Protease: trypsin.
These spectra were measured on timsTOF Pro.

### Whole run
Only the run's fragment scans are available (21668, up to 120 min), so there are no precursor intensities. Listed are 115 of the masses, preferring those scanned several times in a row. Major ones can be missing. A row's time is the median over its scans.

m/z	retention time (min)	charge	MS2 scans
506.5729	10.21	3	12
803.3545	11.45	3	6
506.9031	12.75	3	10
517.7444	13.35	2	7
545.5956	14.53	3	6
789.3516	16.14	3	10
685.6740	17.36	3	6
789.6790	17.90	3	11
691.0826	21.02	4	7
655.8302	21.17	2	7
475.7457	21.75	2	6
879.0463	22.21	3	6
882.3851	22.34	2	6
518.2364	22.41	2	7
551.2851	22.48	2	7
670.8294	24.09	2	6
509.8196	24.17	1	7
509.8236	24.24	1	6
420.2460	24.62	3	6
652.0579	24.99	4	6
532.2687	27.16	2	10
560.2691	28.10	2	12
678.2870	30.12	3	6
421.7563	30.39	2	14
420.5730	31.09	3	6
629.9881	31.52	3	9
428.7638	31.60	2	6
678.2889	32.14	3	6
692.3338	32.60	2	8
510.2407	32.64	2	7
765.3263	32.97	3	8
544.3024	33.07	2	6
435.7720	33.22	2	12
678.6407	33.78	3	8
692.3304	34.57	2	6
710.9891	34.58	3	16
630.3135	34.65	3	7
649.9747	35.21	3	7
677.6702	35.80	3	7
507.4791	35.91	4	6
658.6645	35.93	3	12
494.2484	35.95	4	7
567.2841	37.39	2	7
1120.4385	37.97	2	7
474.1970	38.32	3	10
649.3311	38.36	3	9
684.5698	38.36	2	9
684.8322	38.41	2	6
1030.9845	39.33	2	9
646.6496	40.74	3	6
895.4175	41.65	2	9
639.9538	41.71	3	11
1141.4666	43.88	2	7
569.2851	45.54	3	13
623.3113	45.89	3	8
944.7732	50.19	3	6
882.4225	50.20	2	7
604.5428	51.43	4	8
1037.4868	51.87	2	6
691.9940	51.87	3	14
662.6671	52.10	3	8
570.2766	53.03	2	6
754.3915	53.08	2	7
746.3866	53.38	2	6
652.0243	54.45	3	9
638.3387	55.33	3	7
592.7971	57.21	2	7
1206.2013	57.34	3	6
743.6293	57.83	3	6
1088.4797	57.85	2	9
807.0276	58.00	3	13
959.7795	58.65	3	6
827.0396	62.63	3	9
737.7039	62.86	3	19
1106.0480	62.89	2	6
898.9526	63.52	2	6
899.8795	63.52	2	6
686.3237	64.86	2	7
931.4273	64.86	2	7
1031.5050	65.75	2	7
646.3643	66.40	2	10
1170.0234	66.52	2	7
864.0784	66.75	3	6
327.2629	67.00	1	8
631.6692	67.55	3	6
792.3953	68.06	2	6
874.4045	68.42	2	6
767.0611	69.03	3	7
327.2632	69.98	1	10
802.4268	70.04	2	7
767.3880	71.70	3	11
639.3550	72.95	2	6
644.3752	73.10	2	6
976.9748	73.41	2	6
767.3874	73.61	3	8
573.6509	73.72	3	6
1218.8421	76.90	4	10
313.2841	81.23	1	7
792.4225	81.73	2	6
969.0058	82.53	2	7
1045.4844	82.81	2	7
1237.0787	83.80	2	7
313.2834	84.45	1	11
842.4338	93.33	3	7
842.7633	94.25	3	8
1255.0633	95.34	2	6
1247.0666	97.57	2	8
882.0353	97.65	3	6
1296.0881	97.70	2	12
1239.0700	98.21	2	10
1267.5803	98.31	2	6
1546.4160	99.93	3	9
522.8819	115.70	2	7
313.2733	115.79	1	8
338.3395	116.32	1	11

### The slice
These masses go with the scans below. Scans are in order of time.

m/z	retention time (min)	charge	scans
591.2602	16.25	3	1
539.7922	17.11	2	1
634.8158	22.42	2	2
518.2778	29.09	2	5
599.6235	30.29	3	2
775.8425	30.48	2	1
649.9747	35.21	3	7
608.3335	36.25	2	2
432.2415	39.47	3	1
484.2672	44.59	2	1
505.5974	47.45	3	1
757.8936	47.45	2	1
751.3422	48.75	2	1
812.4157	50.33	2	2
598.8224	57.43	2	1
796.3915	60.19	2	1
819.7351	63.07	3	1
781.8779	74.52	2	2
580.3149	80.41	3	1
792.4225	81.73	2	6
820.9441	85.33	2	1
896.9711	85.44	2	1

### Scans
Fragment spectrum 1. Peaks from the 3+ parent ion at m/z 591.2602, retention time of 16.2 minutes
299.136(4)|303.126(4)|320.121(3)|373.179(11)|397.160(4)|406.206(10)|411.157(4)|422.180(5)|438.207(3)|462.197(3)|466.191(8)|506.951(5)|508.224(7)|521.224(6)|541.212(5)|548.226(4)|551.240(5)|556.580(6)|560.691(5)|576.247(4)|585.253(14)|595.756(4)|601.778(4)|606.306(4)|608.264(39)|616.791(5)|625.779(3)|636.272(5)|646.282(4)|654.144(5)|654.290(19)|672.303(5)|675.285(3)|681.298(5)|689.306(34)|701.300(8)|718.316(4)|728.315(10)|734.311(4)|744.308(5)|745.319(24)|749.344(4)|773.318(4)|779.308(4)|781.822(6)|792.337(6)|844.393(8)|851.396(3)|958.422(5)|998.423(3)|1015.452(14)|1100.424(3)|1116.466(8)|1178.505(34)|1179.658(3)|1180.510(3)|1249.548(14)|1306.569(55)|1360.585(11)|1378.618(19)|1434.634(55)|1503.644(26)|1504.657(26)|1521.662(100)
Fragment annotation: y4 at 406.206; y5 +N(+0.98) at 521.224; y6 +S at 608.264; y7 +H at 745.319; y8 +V at 844.393; y9 +N at 958.422; y10 +G at 1015.452; y10(2+) at 508.224; y11 +Y at 1178.505; y12 +A at 1249.548; y13 +G at 1306.569; y14(2+) +A at 689.306; y15 +G at 1434.634; y16 +S at 1521.662; b5 at 466.191; y10-NH3 at 998.423; y14-NH3 at 1360.585; y16-H2O at 1503.644; y16-NH3 at 1504.657; b3-H2O at 320.121; b7-H2O at 576.247; b14-NH3(2+) at 675.285; prec-H2O(3+) at 585.253; int. NVHS at 438.207
Top hit: SYSGAGAYGNVHSN(+0.98)SGSR
Probability correct: 0.98

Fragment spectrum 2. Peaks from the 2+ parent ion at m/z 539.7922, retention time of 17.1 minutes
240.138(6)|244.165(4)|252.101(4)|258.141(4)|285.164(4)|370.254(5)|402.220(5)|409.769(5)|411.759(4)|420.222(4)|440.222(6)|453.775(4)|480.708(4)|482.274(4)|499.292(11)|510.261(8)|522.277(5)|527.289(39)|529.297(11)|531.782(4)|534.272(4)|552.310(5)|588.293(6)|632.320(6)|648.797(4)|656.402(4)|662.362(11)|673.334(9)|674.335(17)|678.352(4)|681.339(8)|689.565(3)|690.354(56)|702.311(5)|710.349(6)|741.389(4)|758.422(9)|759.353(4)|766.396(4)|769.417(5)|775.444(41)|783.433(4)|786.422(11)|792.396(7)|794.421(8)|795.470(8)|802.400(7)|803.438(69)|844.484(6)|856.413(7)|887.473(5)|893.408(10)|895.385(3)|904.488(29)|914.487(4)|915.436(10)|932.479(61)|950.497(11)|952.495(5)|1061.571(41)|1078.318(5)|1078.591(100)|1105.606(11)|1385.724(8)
Fragment annotation: y5 at 681.339; y6 +L at 794.421; b2 +RQ at 285.164; b4 +LE at 527.289; b5 +Y at 690.354; b6 +L at 803.438; b6(2+) at 402.220; b7 +E at 932.479; y2-H2O at 258.141; b4-NH3 at 510.261; a3 at 370.254; a4 at 499.292; a6 at 775.444
Top hit: RQLEYLEK
Probability correct: 0.99

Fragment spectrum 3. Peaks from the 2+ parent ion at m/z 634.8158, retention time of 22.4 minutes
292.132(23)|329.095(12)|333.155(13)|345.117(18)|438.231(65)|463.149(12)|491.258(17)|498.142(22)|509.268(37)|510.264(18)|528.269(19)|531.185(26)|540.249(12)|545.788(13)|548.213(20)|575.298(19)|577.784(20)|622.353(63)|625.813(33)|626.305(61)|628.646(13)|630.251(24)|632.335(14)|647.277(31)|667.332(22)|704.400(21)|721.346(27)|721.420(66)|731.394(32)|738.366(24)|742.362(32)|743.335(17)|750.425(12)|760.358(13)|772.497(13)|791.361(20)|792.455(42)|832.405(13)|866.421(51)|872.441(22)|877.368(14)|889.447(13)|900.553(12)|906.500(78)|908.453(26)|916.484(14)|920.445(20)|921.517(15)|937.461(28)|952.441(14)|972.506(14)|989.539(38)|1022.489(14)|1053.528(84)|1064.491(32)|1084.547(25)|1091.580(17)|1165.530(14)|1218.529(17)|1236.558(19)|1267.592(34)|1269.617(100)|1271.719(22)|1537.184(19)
Fragment annotation: y3 +YQK at 438.231; y4 +A at 509.268; y5 +I at 622.353; y6 +V at 721.420; y7 +A at 792.455; y8 +N at 906.500; y9 +M(+15.99) at 1053.528; b5 at 548.213; b6 +V at 647.277; b7 +I at 760.358; y4-H2O at 491.258; y6-NH3 at 704.400; y9-CH4SO at 989.539; b3-H2O at 345.117; b5-NH3 at 531.185; b6-NH3 at 630.251; b7-NH3 at 743.335; prec-H2O(2+) at 625.813; prec-NH3(2+) at 626.305
Top hit: NTM(+15.99)NAVIAYQK
Probability correct: 0.99

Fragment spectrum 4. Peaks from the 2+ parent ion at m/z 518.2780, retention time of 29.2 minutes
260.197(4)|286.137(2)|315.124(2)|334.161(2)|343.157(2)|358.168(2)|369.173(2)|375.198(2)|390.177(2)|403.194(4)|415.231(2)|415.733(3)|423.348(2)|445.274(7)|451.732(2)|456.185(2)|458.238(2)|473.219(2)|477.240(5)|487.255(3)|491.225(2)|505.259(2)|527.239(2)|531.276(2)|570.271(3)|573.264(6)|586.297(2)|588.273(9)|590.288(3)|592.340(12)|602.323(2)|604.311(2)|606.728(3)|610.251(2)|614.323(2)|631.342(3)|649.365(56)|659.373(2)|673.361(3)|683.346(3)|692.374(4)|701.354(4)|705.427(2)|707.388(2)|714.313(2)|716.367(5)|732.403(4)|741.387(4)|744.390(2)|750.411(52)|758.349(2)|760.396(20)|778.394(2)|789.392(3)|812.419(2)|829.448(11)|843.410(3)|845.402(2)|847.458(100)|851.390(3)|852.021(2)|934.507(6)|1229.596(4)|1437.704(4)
Fragment annotation: y2 +LK at 260.197; y4 +GQ at 445.274; y5 +F at 592.340; y6 +G at 649.365; y7 +T at 750.411; y8 +P at 847.458; y9 +S at 934.507; b3 +TSP at 286.137; y7-H2O at 732.403; y8-H2O at 829.448; y8-H2O(2+) at 415.231; b4-H2O at 369.173; b6-H2O at 573.264; b8-H2O at 758.349; int. SPTG at 343.157; int. GFGQ at 390.177; int. PTGF at 403.194; int. PTGFGQ at 588.273
Top hit: TSPTGFGQLK
Probability correct: 0.99

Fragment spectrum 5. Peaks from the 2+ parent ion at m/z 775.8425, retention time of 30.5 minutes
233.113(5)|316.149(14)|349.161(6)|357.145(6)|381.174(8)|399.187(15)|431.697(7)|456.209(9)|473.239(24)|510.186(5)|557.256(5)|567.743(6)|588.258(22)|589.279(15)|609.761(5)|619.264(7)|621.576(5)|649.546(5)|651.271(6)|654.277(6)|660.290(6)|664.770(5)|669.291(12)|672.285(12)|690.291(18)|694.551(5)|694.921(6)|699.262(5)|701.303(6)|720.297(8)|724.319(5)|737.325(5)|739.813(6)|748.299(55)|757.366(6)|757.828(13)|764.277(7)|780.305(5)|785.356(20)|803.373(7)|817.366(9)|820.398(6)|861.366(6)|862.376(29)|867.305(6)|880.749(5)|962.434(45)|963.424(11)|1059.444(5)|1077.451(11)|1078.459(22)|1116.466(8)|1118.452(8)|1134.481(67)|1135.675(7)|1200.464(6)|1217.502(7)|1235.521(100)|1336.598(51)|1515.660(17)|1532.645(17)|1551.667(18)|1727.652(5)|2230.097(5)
Fragment annotation: y4 at 473.239; y6 +C(+57.02)D at 748.299; y8 +TL at 962.434; y9 +D at 1077.451; y10 +G at 1134.481; y10(2+) at 567.743; y11 +T at 1235.521; b3 +DVT at 316.149; b7 at 690.291; b8 +L at 803.373; y9-H2O at 1059.444; y10-H2O at 1116.466; y11-H2O at 1217.502; y11-NH3(2+) at 609.761; b4-H2O at 399.187; b5-H2O at 456.209; b7-H2O at 672.285; b8-H2O at 785.356
Top hit: DVTTGDTLC(+57.02)DPNSR
Probability correct: 0.99

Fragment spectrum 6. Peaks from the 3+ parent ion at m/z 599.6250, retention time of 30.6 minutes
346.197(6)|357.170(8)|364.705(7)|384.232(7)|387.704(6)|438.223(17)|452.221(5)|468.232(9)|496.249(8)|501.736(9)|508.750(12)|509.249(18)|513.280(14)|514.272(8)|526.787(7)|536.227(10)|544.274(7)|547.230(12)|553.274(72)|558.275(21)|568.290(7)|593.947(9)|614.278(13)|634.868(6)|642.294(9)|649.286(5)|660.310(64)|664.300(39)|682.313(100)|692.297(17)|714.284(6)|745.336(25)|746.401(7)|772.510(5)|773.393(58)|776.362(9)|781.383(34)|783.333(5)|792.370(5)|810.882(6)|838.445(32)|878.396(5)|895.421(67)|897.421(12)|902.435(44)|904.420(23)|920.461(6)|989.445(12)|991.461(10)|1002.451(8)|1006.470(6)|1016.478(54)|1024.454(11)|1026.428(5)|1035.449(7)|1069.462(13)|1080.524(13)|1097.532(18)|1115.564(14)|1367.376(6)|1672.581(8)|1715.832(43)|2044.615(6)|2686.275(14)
Fragment annotation: y4 at 496.249; y5 +G at 553.274; y6 +E at 682.313; y7 +V at 781.383; y8 +N at 895.421; y9 +E at 1024.454; b3 +IRN at 384.232; b4 +E at 513.280; b5 +M(+15.99) at 660.310; b6 +L at 773.393; b7 +E at 902.435; b8 +N at 1016.478; b8(2+) at 508.750; b9 +V at 1115.564; b9(2+) at 558.275; y6-H2O at 664.300; y8-NH3 at 878.396; y9-H2O at 1006.470; b5-H2O at 642.294; b9-H2O at 1097.532; b10-NH3(2+) at 614.278; prec-NH3(3+) at 593.947; int. RNEM(+15.99) at 547.230
Top hit: IRNEM(+15.99)LENVEGGYTR
Probability correct: 0.99

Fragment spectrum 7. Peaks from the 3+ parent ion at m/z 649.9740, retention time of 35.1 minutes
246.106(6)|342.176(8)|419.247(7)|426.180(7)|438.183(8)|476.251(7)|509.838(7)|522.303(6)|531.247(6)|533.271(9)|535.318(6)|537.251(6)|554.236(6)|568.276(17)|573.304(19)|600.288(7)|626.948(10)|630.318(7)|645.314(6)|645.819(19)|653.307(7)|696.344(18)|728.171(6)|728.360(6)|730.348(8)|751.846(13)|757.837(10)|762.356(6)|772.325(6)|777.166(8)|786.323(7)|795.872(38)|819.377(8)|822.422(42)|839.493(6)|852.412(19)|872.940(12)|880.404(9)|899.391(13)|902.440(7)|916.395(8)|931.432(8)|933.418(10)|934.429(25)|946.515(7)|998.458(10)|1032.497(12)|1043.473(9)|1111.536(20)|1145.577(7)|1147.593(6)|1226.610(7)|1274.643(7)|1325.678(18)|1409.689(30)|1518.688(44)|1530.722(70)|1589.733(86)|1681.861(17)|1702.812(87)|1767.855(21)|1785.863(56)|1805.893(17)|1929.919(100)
Fragment annotation: y6 at 630.318; b9 at 902.440; b16(2+) at 751.846; b17 +S at 1589.733; y3-NH3 at 342.176
Top hit: QSLGHGQHGSGSGQSPSPSR
Probability correct: 0.40

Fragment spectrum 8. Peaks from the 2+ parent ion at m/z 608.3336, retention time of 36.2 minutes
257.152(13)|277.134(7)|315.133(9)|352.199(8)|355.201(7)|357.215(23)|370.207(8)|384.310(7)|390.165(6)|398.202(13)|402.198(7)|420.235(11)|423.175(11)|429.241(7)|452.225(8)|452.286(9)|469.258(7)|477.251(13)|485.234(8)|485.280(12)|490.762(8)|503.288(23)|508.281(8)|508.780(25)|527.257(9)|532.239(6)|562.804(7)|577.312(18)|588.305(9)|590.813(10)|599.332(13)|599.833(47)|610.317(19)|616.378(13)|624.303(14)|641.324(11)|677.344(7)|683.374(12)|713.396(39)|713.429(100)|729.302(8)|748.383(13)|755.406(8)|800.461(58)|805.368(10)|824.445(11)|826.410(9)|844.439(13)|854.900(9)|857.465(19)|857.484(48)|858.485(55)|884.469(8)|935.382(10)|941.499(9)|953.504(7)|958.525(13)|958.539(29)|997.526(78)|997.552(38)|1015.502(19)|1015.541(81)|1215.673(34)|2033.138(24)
Fragment annotation: y4 at 503.288; y5 +L at 616.378; y6 +P at 713.429; y6(2+) at 357.215; y7 +S at 800.461; y8 +G at 857.484; y8(2+) at 429.241; y9 +T at 958.525; y10 +G at 1015.541; y10(2+) at 508.281; b8 at 713.396; y4-H2O at 485.280; y8-H2O(2+) at 420.235; y9-NH3 at 941.499; y10-H2O at 997.552; b5-H2O at 398.202; b6-H2O at 485.234; prec-H2O(2+) at 599.332; prec-NH3(2+) at 599.833; prec at 1215.673; int. PLQI at 452.286
Top hit: TVGTGSPLQISR
Probability correct: 0.99

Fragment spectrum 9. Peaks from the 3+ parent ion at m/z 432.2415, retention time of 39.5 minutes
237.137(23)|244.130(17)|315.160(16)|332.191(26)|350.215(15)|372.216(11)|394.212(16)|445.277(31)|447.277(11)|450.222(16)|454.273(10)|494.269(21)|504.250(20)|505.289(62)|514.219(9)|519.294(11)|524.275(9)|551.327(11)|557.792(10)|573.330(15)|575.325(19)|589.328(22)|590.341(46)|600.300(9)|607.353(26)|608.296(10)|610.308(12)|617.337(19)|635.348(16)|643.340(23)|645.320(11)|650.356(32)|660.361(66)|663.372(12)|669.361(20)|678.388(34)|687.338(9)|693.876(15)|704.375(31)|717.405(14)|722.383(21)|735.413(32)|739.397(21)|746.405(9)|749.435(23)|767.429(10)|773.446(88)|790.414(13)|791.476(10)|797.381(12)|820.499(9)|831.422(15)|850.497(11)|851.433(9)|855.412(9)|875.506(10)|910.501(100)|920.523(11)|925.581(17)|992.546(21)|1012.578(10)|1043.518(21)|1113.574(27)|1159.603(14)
Fragment annotation: y3 +ANK at 332.191; y4 +I at 445.277; y5 +Q at 573.330; y6 +S at 660.361; y7 +I at 773.446; y8 +H at 910.501; y9(2+) +V at 505.289; y11(2+) +GL at 590.341; b6 at 635.348; b7 +S at 722.383; y2-NH3 at 244.130; y3-NH3 at 315.160; y6-NH3 at 643.340; y9-NH3 at 992.546; b5-H2O at 504.250; b6-H2O at 617.337; b7-H2O at 704.375; a6 at 607.353; int. LVH at 350.215
Top hit: DGLVHISQIANK
Probability correct: 0.99

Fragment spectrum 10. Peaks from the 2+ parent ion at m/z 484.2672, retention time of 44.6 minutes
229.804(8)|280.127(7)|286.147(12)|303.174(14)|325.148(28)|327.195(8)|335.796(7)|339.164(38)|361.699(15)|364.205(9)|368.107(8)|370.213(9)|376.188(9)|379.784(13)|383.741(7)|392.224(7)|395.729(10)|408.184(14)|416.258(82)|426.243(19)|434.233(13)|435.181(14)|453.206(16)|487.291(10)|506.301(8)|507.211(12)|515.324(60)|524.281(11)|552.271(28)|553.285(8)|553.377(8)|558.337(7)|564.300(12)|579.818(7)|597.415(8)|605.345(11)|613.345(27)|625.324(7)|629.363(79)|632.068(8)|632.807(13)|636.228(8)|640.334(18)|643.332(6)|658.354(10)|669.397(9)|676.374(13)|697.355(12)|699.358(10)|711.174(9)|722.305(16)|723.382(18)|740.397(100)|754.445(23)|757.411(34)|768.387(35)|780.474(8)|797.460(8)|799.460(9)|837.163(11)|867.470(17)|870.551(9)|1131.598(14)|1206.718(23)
Fragment annotation: y2 +QR at 303.174; y3 +L at 416.258; y4 +V at 515.324; y5 +N at 629.363; y6 +Q at 757.411; b3 +(-17.03)-QVQ at 339.164; b4 +N at 453.206; b5 +V at 552.271; y2-NH3 at 286.147; y6-NH3 at 740.397
Top hit: (-17.03)-QVQNVLQR
Probability correct: 0.98

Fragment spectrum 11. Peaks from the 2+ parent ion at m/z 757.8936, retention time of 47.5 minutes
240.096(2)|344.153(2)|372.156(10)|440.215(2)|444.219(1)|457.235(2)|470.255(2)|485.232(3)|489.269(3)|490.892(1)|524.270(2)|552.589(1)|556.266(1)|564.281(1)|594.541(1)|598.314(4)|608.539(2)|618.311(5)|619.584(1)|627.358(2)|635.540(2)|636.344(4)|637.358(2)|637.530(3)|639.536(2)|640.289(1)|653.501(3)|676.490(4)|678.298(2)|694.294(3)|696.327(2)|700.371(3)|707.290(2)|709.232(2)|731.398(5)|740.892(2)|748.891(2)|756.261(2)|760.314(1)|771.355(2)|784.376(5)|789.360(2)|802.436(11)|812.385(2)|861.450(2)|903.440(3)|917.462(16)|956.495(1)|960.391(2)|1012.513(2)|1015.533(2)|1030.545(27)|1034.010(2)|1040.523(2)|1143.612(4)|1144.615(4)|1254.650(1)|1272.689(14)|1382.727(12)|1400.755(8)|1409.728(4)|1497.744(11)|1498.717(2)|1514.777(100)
Fragment annotation: y4 at 489.269; y5 +E at 618.311; y6 +I at 731.398; y7 +A at 802.436; y8 +D at 917.462; y9 +I at 1030.545; y10 +I at 1143.612; y11(2+) +Q at 636.344; y12(2+) +Q at 700.371; b4 at 485.232; b5 +I at 598.314; b7 +DA at 784.376; y11-NH3 at 1254.650; y12-NH3 at 1382.727; a3 at 344.153; a4 at 457.235; prec-H2O(2+) at 748.891; prec at 1514.777; int. QIID at 470.255; y10 M+1 at 1144.615
Top hit: DQQIIDAIEGERK
Probability correct: 0.99

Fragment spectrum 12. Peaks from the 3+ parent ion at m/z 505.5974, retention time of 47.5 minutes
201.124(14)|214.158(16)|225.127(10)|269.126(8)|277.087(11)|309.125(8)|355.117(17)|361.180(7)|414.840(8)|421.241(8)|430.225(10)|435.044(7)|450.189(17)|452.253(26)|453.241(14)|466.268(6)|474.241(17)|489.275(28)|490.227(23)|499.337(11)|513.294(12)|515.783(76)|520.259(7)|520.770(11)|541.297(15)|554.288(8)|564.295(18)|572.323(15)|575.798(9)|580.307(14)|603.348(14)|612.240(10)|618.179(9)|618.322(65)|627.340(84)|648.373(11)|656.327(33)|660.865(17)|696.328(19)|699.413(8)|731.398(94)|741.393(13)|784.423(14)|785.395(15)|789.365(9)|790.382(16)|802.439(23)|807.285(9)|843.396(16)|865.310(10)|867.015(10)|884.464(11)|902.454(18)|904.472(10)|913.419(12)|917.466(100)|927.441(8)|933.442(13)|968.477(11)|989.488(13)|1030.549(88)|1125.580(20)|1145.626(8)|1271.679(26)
The same neutral mass as scan 11, at another charge and at about the same time. Shared peaks include that scan's y4, y5, y6, y7, y8 and y9.
Fragment annotation: y4 at 489.275; y5 +E at 618.322; y6 +I at 731.398; y7 +A at 802.439; y8 +D at 917.466; y9 +I at 1030.549; y9(2+) at 515.783; y10(2+) +I at 572.323; y11 +Q at 1271.679; y7-H2O at 784.423; y11-H2O(2+) at 627.340; b5-H2O at 580.307; b6-NH3 at 696.328
Top hit: DQQIIDAIEGERK
Probability correct: 0.99

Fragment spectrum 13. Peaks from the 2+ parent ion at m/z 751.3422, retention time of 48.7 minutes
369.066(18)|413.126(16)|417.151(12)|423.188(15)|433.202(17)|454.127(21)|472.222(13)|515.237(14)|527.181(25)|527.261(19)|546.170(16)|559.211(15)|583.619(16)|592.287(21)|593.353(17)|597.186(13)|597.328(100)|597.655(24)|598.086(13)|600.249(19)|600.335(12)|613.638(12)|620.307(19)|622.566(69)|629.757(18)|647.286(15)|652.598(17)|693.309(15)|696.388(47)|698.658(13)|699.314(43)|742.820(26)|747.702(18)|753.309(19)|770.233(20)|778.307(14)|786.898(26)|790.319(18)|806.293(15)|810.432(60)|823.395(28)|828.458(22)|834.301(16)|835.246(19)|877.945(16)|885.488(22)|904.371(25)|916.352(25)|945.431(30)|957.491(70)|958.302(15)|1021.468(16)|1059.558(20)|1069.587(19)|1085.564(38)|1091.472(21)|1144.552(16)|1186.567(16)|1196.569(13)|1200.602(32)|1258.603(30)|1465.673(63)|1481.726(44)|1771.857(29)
Fragment annotation: y5 at 597.328; y6 +V at 696.388; y7 +N at 810.432; y8 +F at 957.491; y9 +Q at 1085.564; y10 +D at 1200.602; b7 at 806.293; y10-NH3(2+) at 592.287; y11-H2O(2+) at 620.307; b5-H2O at 527.181; prec-NH3(2+) at 742.820
Top hit: DEGDQFNVSYTVK
Probability correct: 0.99

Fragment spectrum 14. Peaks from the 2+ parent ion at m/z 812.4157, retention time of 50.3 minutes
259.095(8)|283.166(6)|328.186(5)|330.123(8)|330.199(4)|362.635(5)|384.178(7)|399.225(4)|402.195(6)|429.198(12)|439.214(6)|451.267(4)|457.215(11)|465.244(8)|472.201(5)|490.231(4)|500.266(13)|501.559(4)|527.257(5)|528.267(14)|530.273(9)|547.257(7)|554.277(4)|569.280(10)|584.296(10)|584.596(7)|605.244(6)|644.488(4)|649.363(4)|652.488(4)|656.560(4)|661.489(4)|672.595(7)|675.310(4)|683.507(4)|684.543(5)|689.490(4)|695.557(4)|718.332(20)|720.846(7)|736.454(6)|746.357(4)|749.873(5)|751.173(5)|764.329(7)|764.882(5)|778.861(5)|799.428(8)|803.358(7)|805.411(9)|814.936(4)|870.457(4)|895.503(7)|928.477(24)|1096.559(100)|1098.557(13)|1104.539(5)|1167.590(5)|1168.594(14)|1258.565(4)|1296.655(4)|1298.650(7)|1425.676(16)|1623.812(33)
Fragment annotation: y4 at 490.231; y5 +D at 605.244; y6 +I at 718.332; y8 +PL at 928.477; y9(2+) +A at 500.266; y10 +P at 1096.559; y11 +A at 1167.590; y11(2+) at 584.296; y12 +E at 1296.655; y13 +E at 1425.676; b3 +VVE at 328.186; b5 +EA at 528.267; b4-H2O at 439.214; prec at 1623.812; int. VEEA at 429.198
Top hit: VVEEAPAPLIDEDAR
Probability correct: 0.99

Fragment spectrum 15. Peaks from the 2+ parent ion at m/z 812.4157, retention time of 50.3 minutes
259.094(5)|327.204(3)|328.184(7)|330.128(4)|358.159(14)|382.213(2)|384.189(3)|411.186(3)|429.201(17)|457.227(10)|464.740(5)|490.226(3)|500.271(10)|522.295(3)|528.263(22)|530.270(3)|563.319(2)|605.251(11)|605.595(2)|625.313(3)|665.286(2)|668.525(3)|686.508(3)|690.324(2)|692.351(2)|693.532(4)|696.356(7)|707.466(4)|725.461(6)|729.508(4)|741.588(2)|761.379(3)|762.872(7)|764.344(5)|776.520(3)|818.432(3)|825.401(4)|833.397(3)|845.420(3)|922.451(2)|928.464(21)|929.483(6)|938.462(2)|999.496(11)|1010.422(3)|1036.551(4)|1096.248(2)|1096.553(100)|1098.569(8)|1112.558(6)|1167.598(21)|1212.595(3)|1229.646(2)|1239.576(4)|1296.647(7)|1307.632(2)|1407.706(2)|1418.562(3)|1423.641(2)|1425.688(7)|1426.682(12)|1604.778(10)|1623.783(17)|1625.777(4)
Same precursor as scan 14 and at about the same time. Shared peaks include that scan's b5, y4, y5, y8, y10, y11, y12 and y13.
Fragment annotation: y4 at 490.226; y5 +D at 605.251; y8 +PLI at 928.464; y8(2+) at 464.740; y9 +A at 999.496; y10 +P at 1096.553; y11 +A at 1167.598; y12 +E at 1296.647; y13 +E at 1425.688; y14(2+) +V at 762.872; b3 +VVE at 328.184; b4 +E at 457.227; b5 +A at 528.263; b6 +P at 625.313; b7 +A at 696.356; a5 at 500.271; int. EEA at 330.128; int. VEE at 358.159
Top hit: VVEEAPAPLIDEDAR
Probability correct: 0.99

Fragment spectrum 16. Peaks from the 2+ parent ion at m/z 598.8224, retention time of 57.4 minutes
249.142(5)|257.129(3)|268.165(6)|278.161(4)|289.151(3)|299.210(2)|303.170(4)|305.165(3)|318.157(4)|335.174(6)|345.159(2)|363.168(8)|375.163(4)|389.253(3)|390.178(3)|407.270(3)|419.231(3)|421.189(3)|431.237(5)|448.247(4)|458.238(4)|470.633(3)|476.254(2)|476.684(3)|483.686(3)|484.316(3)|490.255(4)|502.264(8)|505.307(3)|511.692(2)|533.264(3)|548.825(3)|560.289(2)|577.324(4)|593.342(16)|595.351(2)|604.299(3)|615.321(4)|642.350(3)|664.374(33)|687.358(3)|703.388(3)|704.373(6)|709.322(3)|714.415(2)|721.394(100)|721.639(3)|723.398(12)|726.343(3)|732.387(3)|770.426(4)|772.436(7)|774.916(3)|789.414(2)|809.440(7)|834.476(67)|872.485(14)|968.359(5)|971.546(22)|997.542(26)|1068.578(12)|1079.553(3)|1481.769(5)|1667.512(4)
Fragment annotation: y3 +TIR at 389.253; y5 +GF at 593.342; y6 +A at 664.374; y7 +G at 721.394; y8 +L at 834.476; y9 +Y at 997.542; y10 +A at 1068.578; b4 at 363.168; b5 +L at 476.254; b6 +G at 533.264; b7 +A at 604.299; y7-H2O at 703.388; y7-NH3 at 704.373; b4-H2O at 345.159; b5-H2O at 458.238
Top hit: GAAYLGAGFTIR
Probability correct: 0.99

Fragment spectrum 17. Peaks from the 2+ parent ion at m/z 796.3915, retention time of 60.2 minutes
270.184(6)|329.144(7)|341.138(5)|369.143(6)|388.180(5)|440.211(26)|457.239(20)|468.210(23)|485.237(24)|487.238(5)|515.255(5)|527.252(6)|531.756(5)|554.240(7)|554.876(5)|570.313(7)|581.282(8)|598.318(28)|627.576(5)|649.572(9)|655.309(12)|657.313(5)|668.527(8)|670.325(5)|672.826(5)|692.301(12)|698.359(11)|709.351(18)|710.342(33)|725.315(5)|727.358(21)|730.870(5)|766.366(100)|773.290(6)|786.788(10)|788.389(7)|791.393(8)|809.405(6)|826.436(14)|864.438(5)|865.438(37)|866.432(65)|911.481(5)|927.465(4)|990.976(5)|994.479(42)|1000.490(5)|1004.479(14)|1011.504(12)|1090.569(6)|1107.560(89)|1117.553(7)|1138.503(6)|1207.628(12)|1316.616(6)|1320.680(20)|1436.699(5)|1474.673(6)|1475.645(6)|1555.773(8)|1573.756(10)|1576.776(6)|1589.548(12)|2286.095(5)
Fragment annotation: y5 at 581.282; y7 +GA at 709.351; y8 +G at 766.366; y9 +V at 865.438; y10 +E at 994.479; y11 +L at 1107.560; y13 +NV at 1320.680; b5 at 485.237; b6 +L at 598.318; b7 +E at 727.358; b8 +V at 826.436; b11 +GGA at 1011.504; b4-NH3 at 369.143; b5-NH3 at 468.210; b7-NH3 at 710.342; b8-NH3 at 809.405; b9-NH3 at 866.432; a5 at 457.239; int. VDN at 329.144
Top hit: GVDNVLEVGGAGTFEK
Probability correct: 0.90

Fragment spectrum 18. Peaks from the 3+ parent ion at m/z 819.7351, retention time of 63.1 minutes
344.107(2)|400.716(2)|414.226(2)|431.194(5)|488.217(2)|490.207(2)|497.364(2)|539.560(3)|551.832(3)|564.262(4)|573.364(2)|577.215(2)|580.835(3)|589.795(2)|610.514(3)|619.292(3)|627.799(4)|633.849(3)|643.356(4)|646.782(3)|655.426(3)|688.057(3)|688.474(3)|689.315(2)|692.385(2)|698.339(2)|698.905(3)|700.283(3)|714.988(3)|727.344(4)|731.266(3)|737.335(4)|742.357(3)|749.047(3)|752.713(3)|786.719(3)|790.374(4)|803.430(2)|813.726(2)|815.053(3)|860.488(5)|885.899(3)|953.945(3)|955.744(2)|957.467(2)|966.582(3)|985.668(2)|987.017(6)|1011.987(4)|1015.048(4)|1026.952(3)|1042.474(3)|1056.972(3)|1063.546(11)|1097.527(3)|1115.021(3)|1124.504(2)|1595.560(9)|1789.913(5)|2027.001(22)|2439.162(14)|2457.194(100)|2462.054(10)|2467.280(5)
Fragment annotation: y6 at 692.385; y8 +PA at 860.488; y19 at 2027.001; y20(2+) +V at 1063.546; b4 at 431.194; b5 +G at 488.217; b10-H2O at 1124.504; b15-H2O(2+) at 790.374; prec-H2O(3+) at 813.726; prec at 2457.194
Top hit: SPM(+15.99)VGTFYRSPSPSSPAFIEVGK
Probability correct: 0.60

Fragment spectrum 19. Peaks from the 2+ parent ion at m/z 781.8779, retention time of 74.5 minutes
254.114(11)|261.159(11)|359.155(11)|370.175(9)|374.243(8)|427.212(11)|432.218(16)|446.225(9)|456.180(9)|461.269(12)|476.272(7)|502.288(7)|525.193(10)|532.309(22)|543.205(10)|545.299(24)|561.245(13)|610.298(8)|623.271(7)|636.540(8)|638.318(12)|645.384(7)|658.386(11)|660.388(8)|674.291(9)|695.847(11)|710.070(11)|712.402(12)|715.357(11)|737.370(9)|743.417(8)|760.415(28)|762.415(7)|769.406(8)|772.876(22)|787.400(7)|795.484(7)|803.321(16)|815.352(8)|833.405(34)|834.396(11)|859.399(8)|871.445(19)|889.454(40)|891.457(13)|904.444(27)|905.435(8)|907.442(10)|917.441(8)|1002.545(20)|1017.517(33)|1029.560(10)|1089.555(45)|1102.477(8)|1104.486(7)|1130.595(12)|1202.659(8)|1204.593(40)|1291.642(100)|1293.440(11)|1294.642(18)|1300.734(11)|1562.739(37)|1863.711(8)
Fragment annotation: y3 +GGK at 261.159; y4 +I at 374.243; y5 +S at 461.269; y6 +A at 532.309; y7 +L at 645.384; y8 +D at 760.415; y9 +E at 889.454; y10 +L at 1002.545; y11 +S at 1089.555; y11(2+) at 545.299; y12 +D at 1204.593; y13 +S at 1291.642; y14(2+) +V at 695.847; b4 at 359.155; b7 +DSL at 674.291; b8 +E at 803.321; b11 +DLA at 1102.477; y9-H2O at 871.445; y15-H2O(2+) at 715.357; b3-H2O at 254.114; b5-H2O at 456.180; b6-H2O at 543.205; prec-H2O(2+) at 772.876; prec at 1562.739
Top hit: DGVSDSLEDLASIGGK
Probability correct: 0.99

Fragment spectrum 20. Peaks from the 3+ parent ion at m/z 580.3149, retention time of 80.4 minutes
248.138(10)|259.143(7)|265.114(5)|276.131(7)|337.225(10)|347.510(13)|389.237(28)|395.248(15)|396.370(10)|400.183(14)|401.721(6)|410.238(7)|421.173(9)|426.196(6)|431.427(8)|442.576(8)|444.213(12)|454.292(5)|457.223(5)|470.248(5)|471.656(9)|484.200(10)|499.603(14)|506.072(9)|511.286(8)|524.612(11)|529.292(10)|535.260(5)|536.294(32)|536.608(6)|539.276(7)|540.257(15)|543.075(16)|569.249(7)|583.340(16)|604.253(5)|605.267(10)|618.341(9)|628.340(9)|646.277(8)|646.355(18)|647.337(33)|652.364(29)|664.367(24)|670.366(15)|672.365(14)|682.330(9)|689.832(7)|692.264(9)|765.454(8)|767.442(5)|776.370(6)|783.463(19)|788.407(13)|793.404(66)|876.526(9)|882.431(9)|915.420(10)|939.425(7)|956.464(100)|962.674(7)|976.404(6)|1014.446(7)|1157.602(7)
Fragment annotation: y3 +IEK at 389.237; y5 +QF at 664.367; y6 +E at 793.404; y7 +Y at 956.464; b4 at 454.292; b5 +E at 583.340; b6 +S at 670.366; b7 +I at 783.463; y5-H2O at 646.355; y5-NH3 at 647.337; y6-NH3 at 776.370; y7-NH3 at 939.425; b6-H2O at 652.364; b7-H2O at 765.454; int. QF-CO at 248.138; int. QF at 276.131
Top hit: LLVQESIYEQFIEK
Probability correct: 0.90

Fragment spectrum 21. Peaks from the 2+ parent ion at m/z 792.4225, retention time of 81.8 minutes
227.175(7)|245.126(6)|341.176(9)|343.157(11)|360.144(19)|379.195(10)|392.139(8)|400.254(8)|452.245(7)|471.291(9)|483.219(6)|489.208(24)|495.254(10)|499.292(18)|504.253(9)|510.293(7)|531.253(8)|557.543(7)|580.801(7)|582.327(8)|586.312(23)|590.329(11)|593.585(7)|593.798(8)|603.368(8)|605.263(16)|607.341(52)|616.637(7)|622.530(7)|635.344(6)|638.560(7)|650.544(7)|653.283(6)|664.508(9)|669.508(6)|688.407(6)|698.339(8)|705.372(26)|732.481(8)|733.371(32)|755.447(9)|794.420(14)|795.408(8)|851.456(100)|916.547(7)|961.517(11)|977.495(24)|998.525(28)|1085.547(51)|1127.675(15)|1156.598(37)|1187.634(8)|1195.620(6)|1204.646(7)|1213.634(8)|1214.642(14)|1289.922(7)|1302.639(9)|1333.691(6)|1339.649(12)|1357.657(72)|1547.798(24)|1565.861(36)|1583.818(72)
Fragment annotation: y4 at 510.293; y5 +P at 607.341; y7 +PF at 851.456; y8 +F at 998.525; y9 +S at 1085.547; y10 +A at 1156.598; y11 +G at 1213.634; y13 +GS at 1357.657; b2 +LI at 227.175; b6 at 499.292; b7 +S at 586.312; b8 +F at 733.371; b10 +PF at 977.495; b12 +PL at 1187.634; y3-H2O at 379.195; y5-NH3 at 590.329; y11-H2O at 1195.620; y13-H2O at 1339.649; a6 at 471.291; int. FP at 245.126
Top hit: LIGSGASFPFPLYSK
Probability correct: 0.99

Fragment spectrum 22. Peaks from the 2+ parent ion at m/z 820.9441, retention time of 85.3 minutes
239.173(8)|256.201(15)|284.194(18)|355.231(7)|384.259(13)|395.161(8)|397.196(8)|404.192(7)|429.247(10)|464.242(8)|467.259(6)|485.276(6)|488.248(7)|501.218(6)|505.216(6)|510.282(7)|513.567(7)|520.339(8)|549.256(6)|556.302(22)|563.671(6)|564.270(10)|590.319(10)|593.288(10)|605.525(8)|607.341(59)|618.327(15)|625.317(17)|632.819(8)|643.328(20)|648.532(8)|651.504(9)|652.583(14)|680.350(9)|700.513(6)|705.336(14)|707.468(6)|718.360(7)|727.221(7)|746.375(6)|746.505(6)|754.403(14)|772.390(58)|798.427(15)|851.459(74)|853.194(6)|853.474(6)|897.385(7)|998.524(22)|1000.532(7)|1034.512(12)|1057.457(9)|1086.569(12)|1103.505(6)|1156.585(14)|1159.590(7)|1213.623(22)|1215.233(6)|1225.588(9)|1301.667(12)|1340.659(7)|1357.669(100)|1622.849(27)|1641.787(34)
Fragment annotation: y4 at 510.282; y5 +P at 607.341; y6 +F at 754.403; y7 +P at 851.459; y8 +F at 998.524; y10 +AS at 1156.585; y11 +G at 1213.623; y13 +GS at 1357.669; b2 +(+57.02)-LI at 284.194; b5 +GSG at 485.276; b6 +A at 556.302; b7 +S at 643.328; b10 +FPF at 1034.512; y5-NH3 at 590.319; y13-NH3 at 1340.659; b5-H2O at 467.259; b7-H2O at 625.317; b8-H2O at 772.390; a2 at 256.201; int. PFPLY at 618.327
Top hit: (+57.02)-LIGSGASFPFPLYSK
Probability correct: 0.35

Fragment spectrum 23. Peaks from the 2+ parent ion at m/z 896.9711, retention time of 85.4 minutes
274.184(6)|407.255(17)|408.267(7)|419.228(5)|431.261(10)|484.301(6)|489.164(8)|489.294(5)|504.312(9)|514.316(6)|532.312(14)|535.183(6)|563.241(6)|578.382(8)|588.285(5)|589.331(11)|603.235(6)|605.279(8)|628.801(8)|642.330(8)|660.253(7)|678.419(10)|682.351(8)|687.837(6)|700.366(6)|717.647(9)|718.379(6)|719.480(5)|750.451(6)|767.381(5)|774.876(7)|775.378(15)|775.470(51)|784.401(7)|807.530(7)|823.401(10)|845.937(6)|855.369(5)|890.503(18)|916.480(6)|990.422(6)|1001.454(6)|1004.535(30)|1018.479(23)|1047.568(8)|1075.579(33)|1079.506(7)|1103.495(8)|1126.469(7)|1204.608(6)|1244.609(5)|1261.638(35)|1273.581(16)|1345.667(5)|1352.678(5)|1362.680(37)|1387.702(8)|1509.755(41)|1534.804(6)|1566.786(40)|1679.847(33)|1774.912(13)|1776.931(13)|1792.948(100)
Fragment annotation: y6 at 678.419; y7 +P at 775.470; y9 +DN at 1004.535; y10 +A at 1075.579; y11 +E at 1204.608; y12 +G at 1261.638; y13 +T at 1362.680; y14 +F at 1509.755; y15 +G at 1566.786; y16 +I at 1679.847; b4 at 431.261; b5 +T at 532.312; b6 +G at 589.331; b7 +E at 718.379; b10 +ADN at 1018.479; b13 +PTG at 1273.581; y12-NH3 at 1244.609; y13-NH3 at 1345.667; y15-H2O(2+) at 774.876; y15-NH3(2+) at 775.378; b7-H2O at 700.366; b10-NH3 at 1001.454; a5 at 504.312; prec at 1792.948; int. IGFT at 419.228
Top hit: LIGFTGEADNPTGILFK
Probability correct: 0.98

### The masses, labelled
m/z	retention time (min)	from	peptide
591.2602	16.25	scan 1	SYSGAGAYGNVHSN(+0.98)SGSR
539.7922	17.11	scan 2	RQLEYLEK
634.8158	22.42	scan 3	NTM(+15.99)NAVIAYQK
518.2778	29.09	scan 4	TSPTGFGQLK
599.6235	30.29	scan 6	IRNEM(+15.99)LENVEGGYTR
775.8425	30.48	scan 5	DVTTGDTLC(+57.02)DPNSR
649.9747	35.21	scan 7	QSLGHGQHGSGSGQSPSPSR (only a guess)
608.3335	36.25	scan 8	TVGTGSPLQISR
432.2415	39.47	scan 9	DGLVHISQIANK
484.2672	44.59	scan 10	(-17.03)-QVQNVLQR
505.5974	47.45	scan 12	DQQIIDAIEGERK
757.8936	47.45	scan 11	DQQIIDAIEGERK
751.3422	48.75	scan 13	DEGDQFNVSYTVK
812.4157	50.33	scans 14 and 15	VVEEAPAPLIDEDAR
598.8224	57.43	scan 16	GAAYLGAGFTIR
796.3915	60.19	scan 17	GVDNVLEVGGAGTFEK
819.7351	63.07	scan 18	SPM(+15.99)VGTFYRSPSPSSPAFIEVGK (uncertain)
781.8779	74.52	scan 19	DGVSDSLEDLASIGGK
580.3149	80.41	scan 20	LLVQESIYEQFIEK
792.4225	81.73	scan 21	LIGSGASFPFPLYSK
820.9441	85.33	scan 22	(+57.02)-LIGSGASFPFPLYSK (only a guess)
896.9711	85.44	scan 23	LIGFTGEADNPTGILFK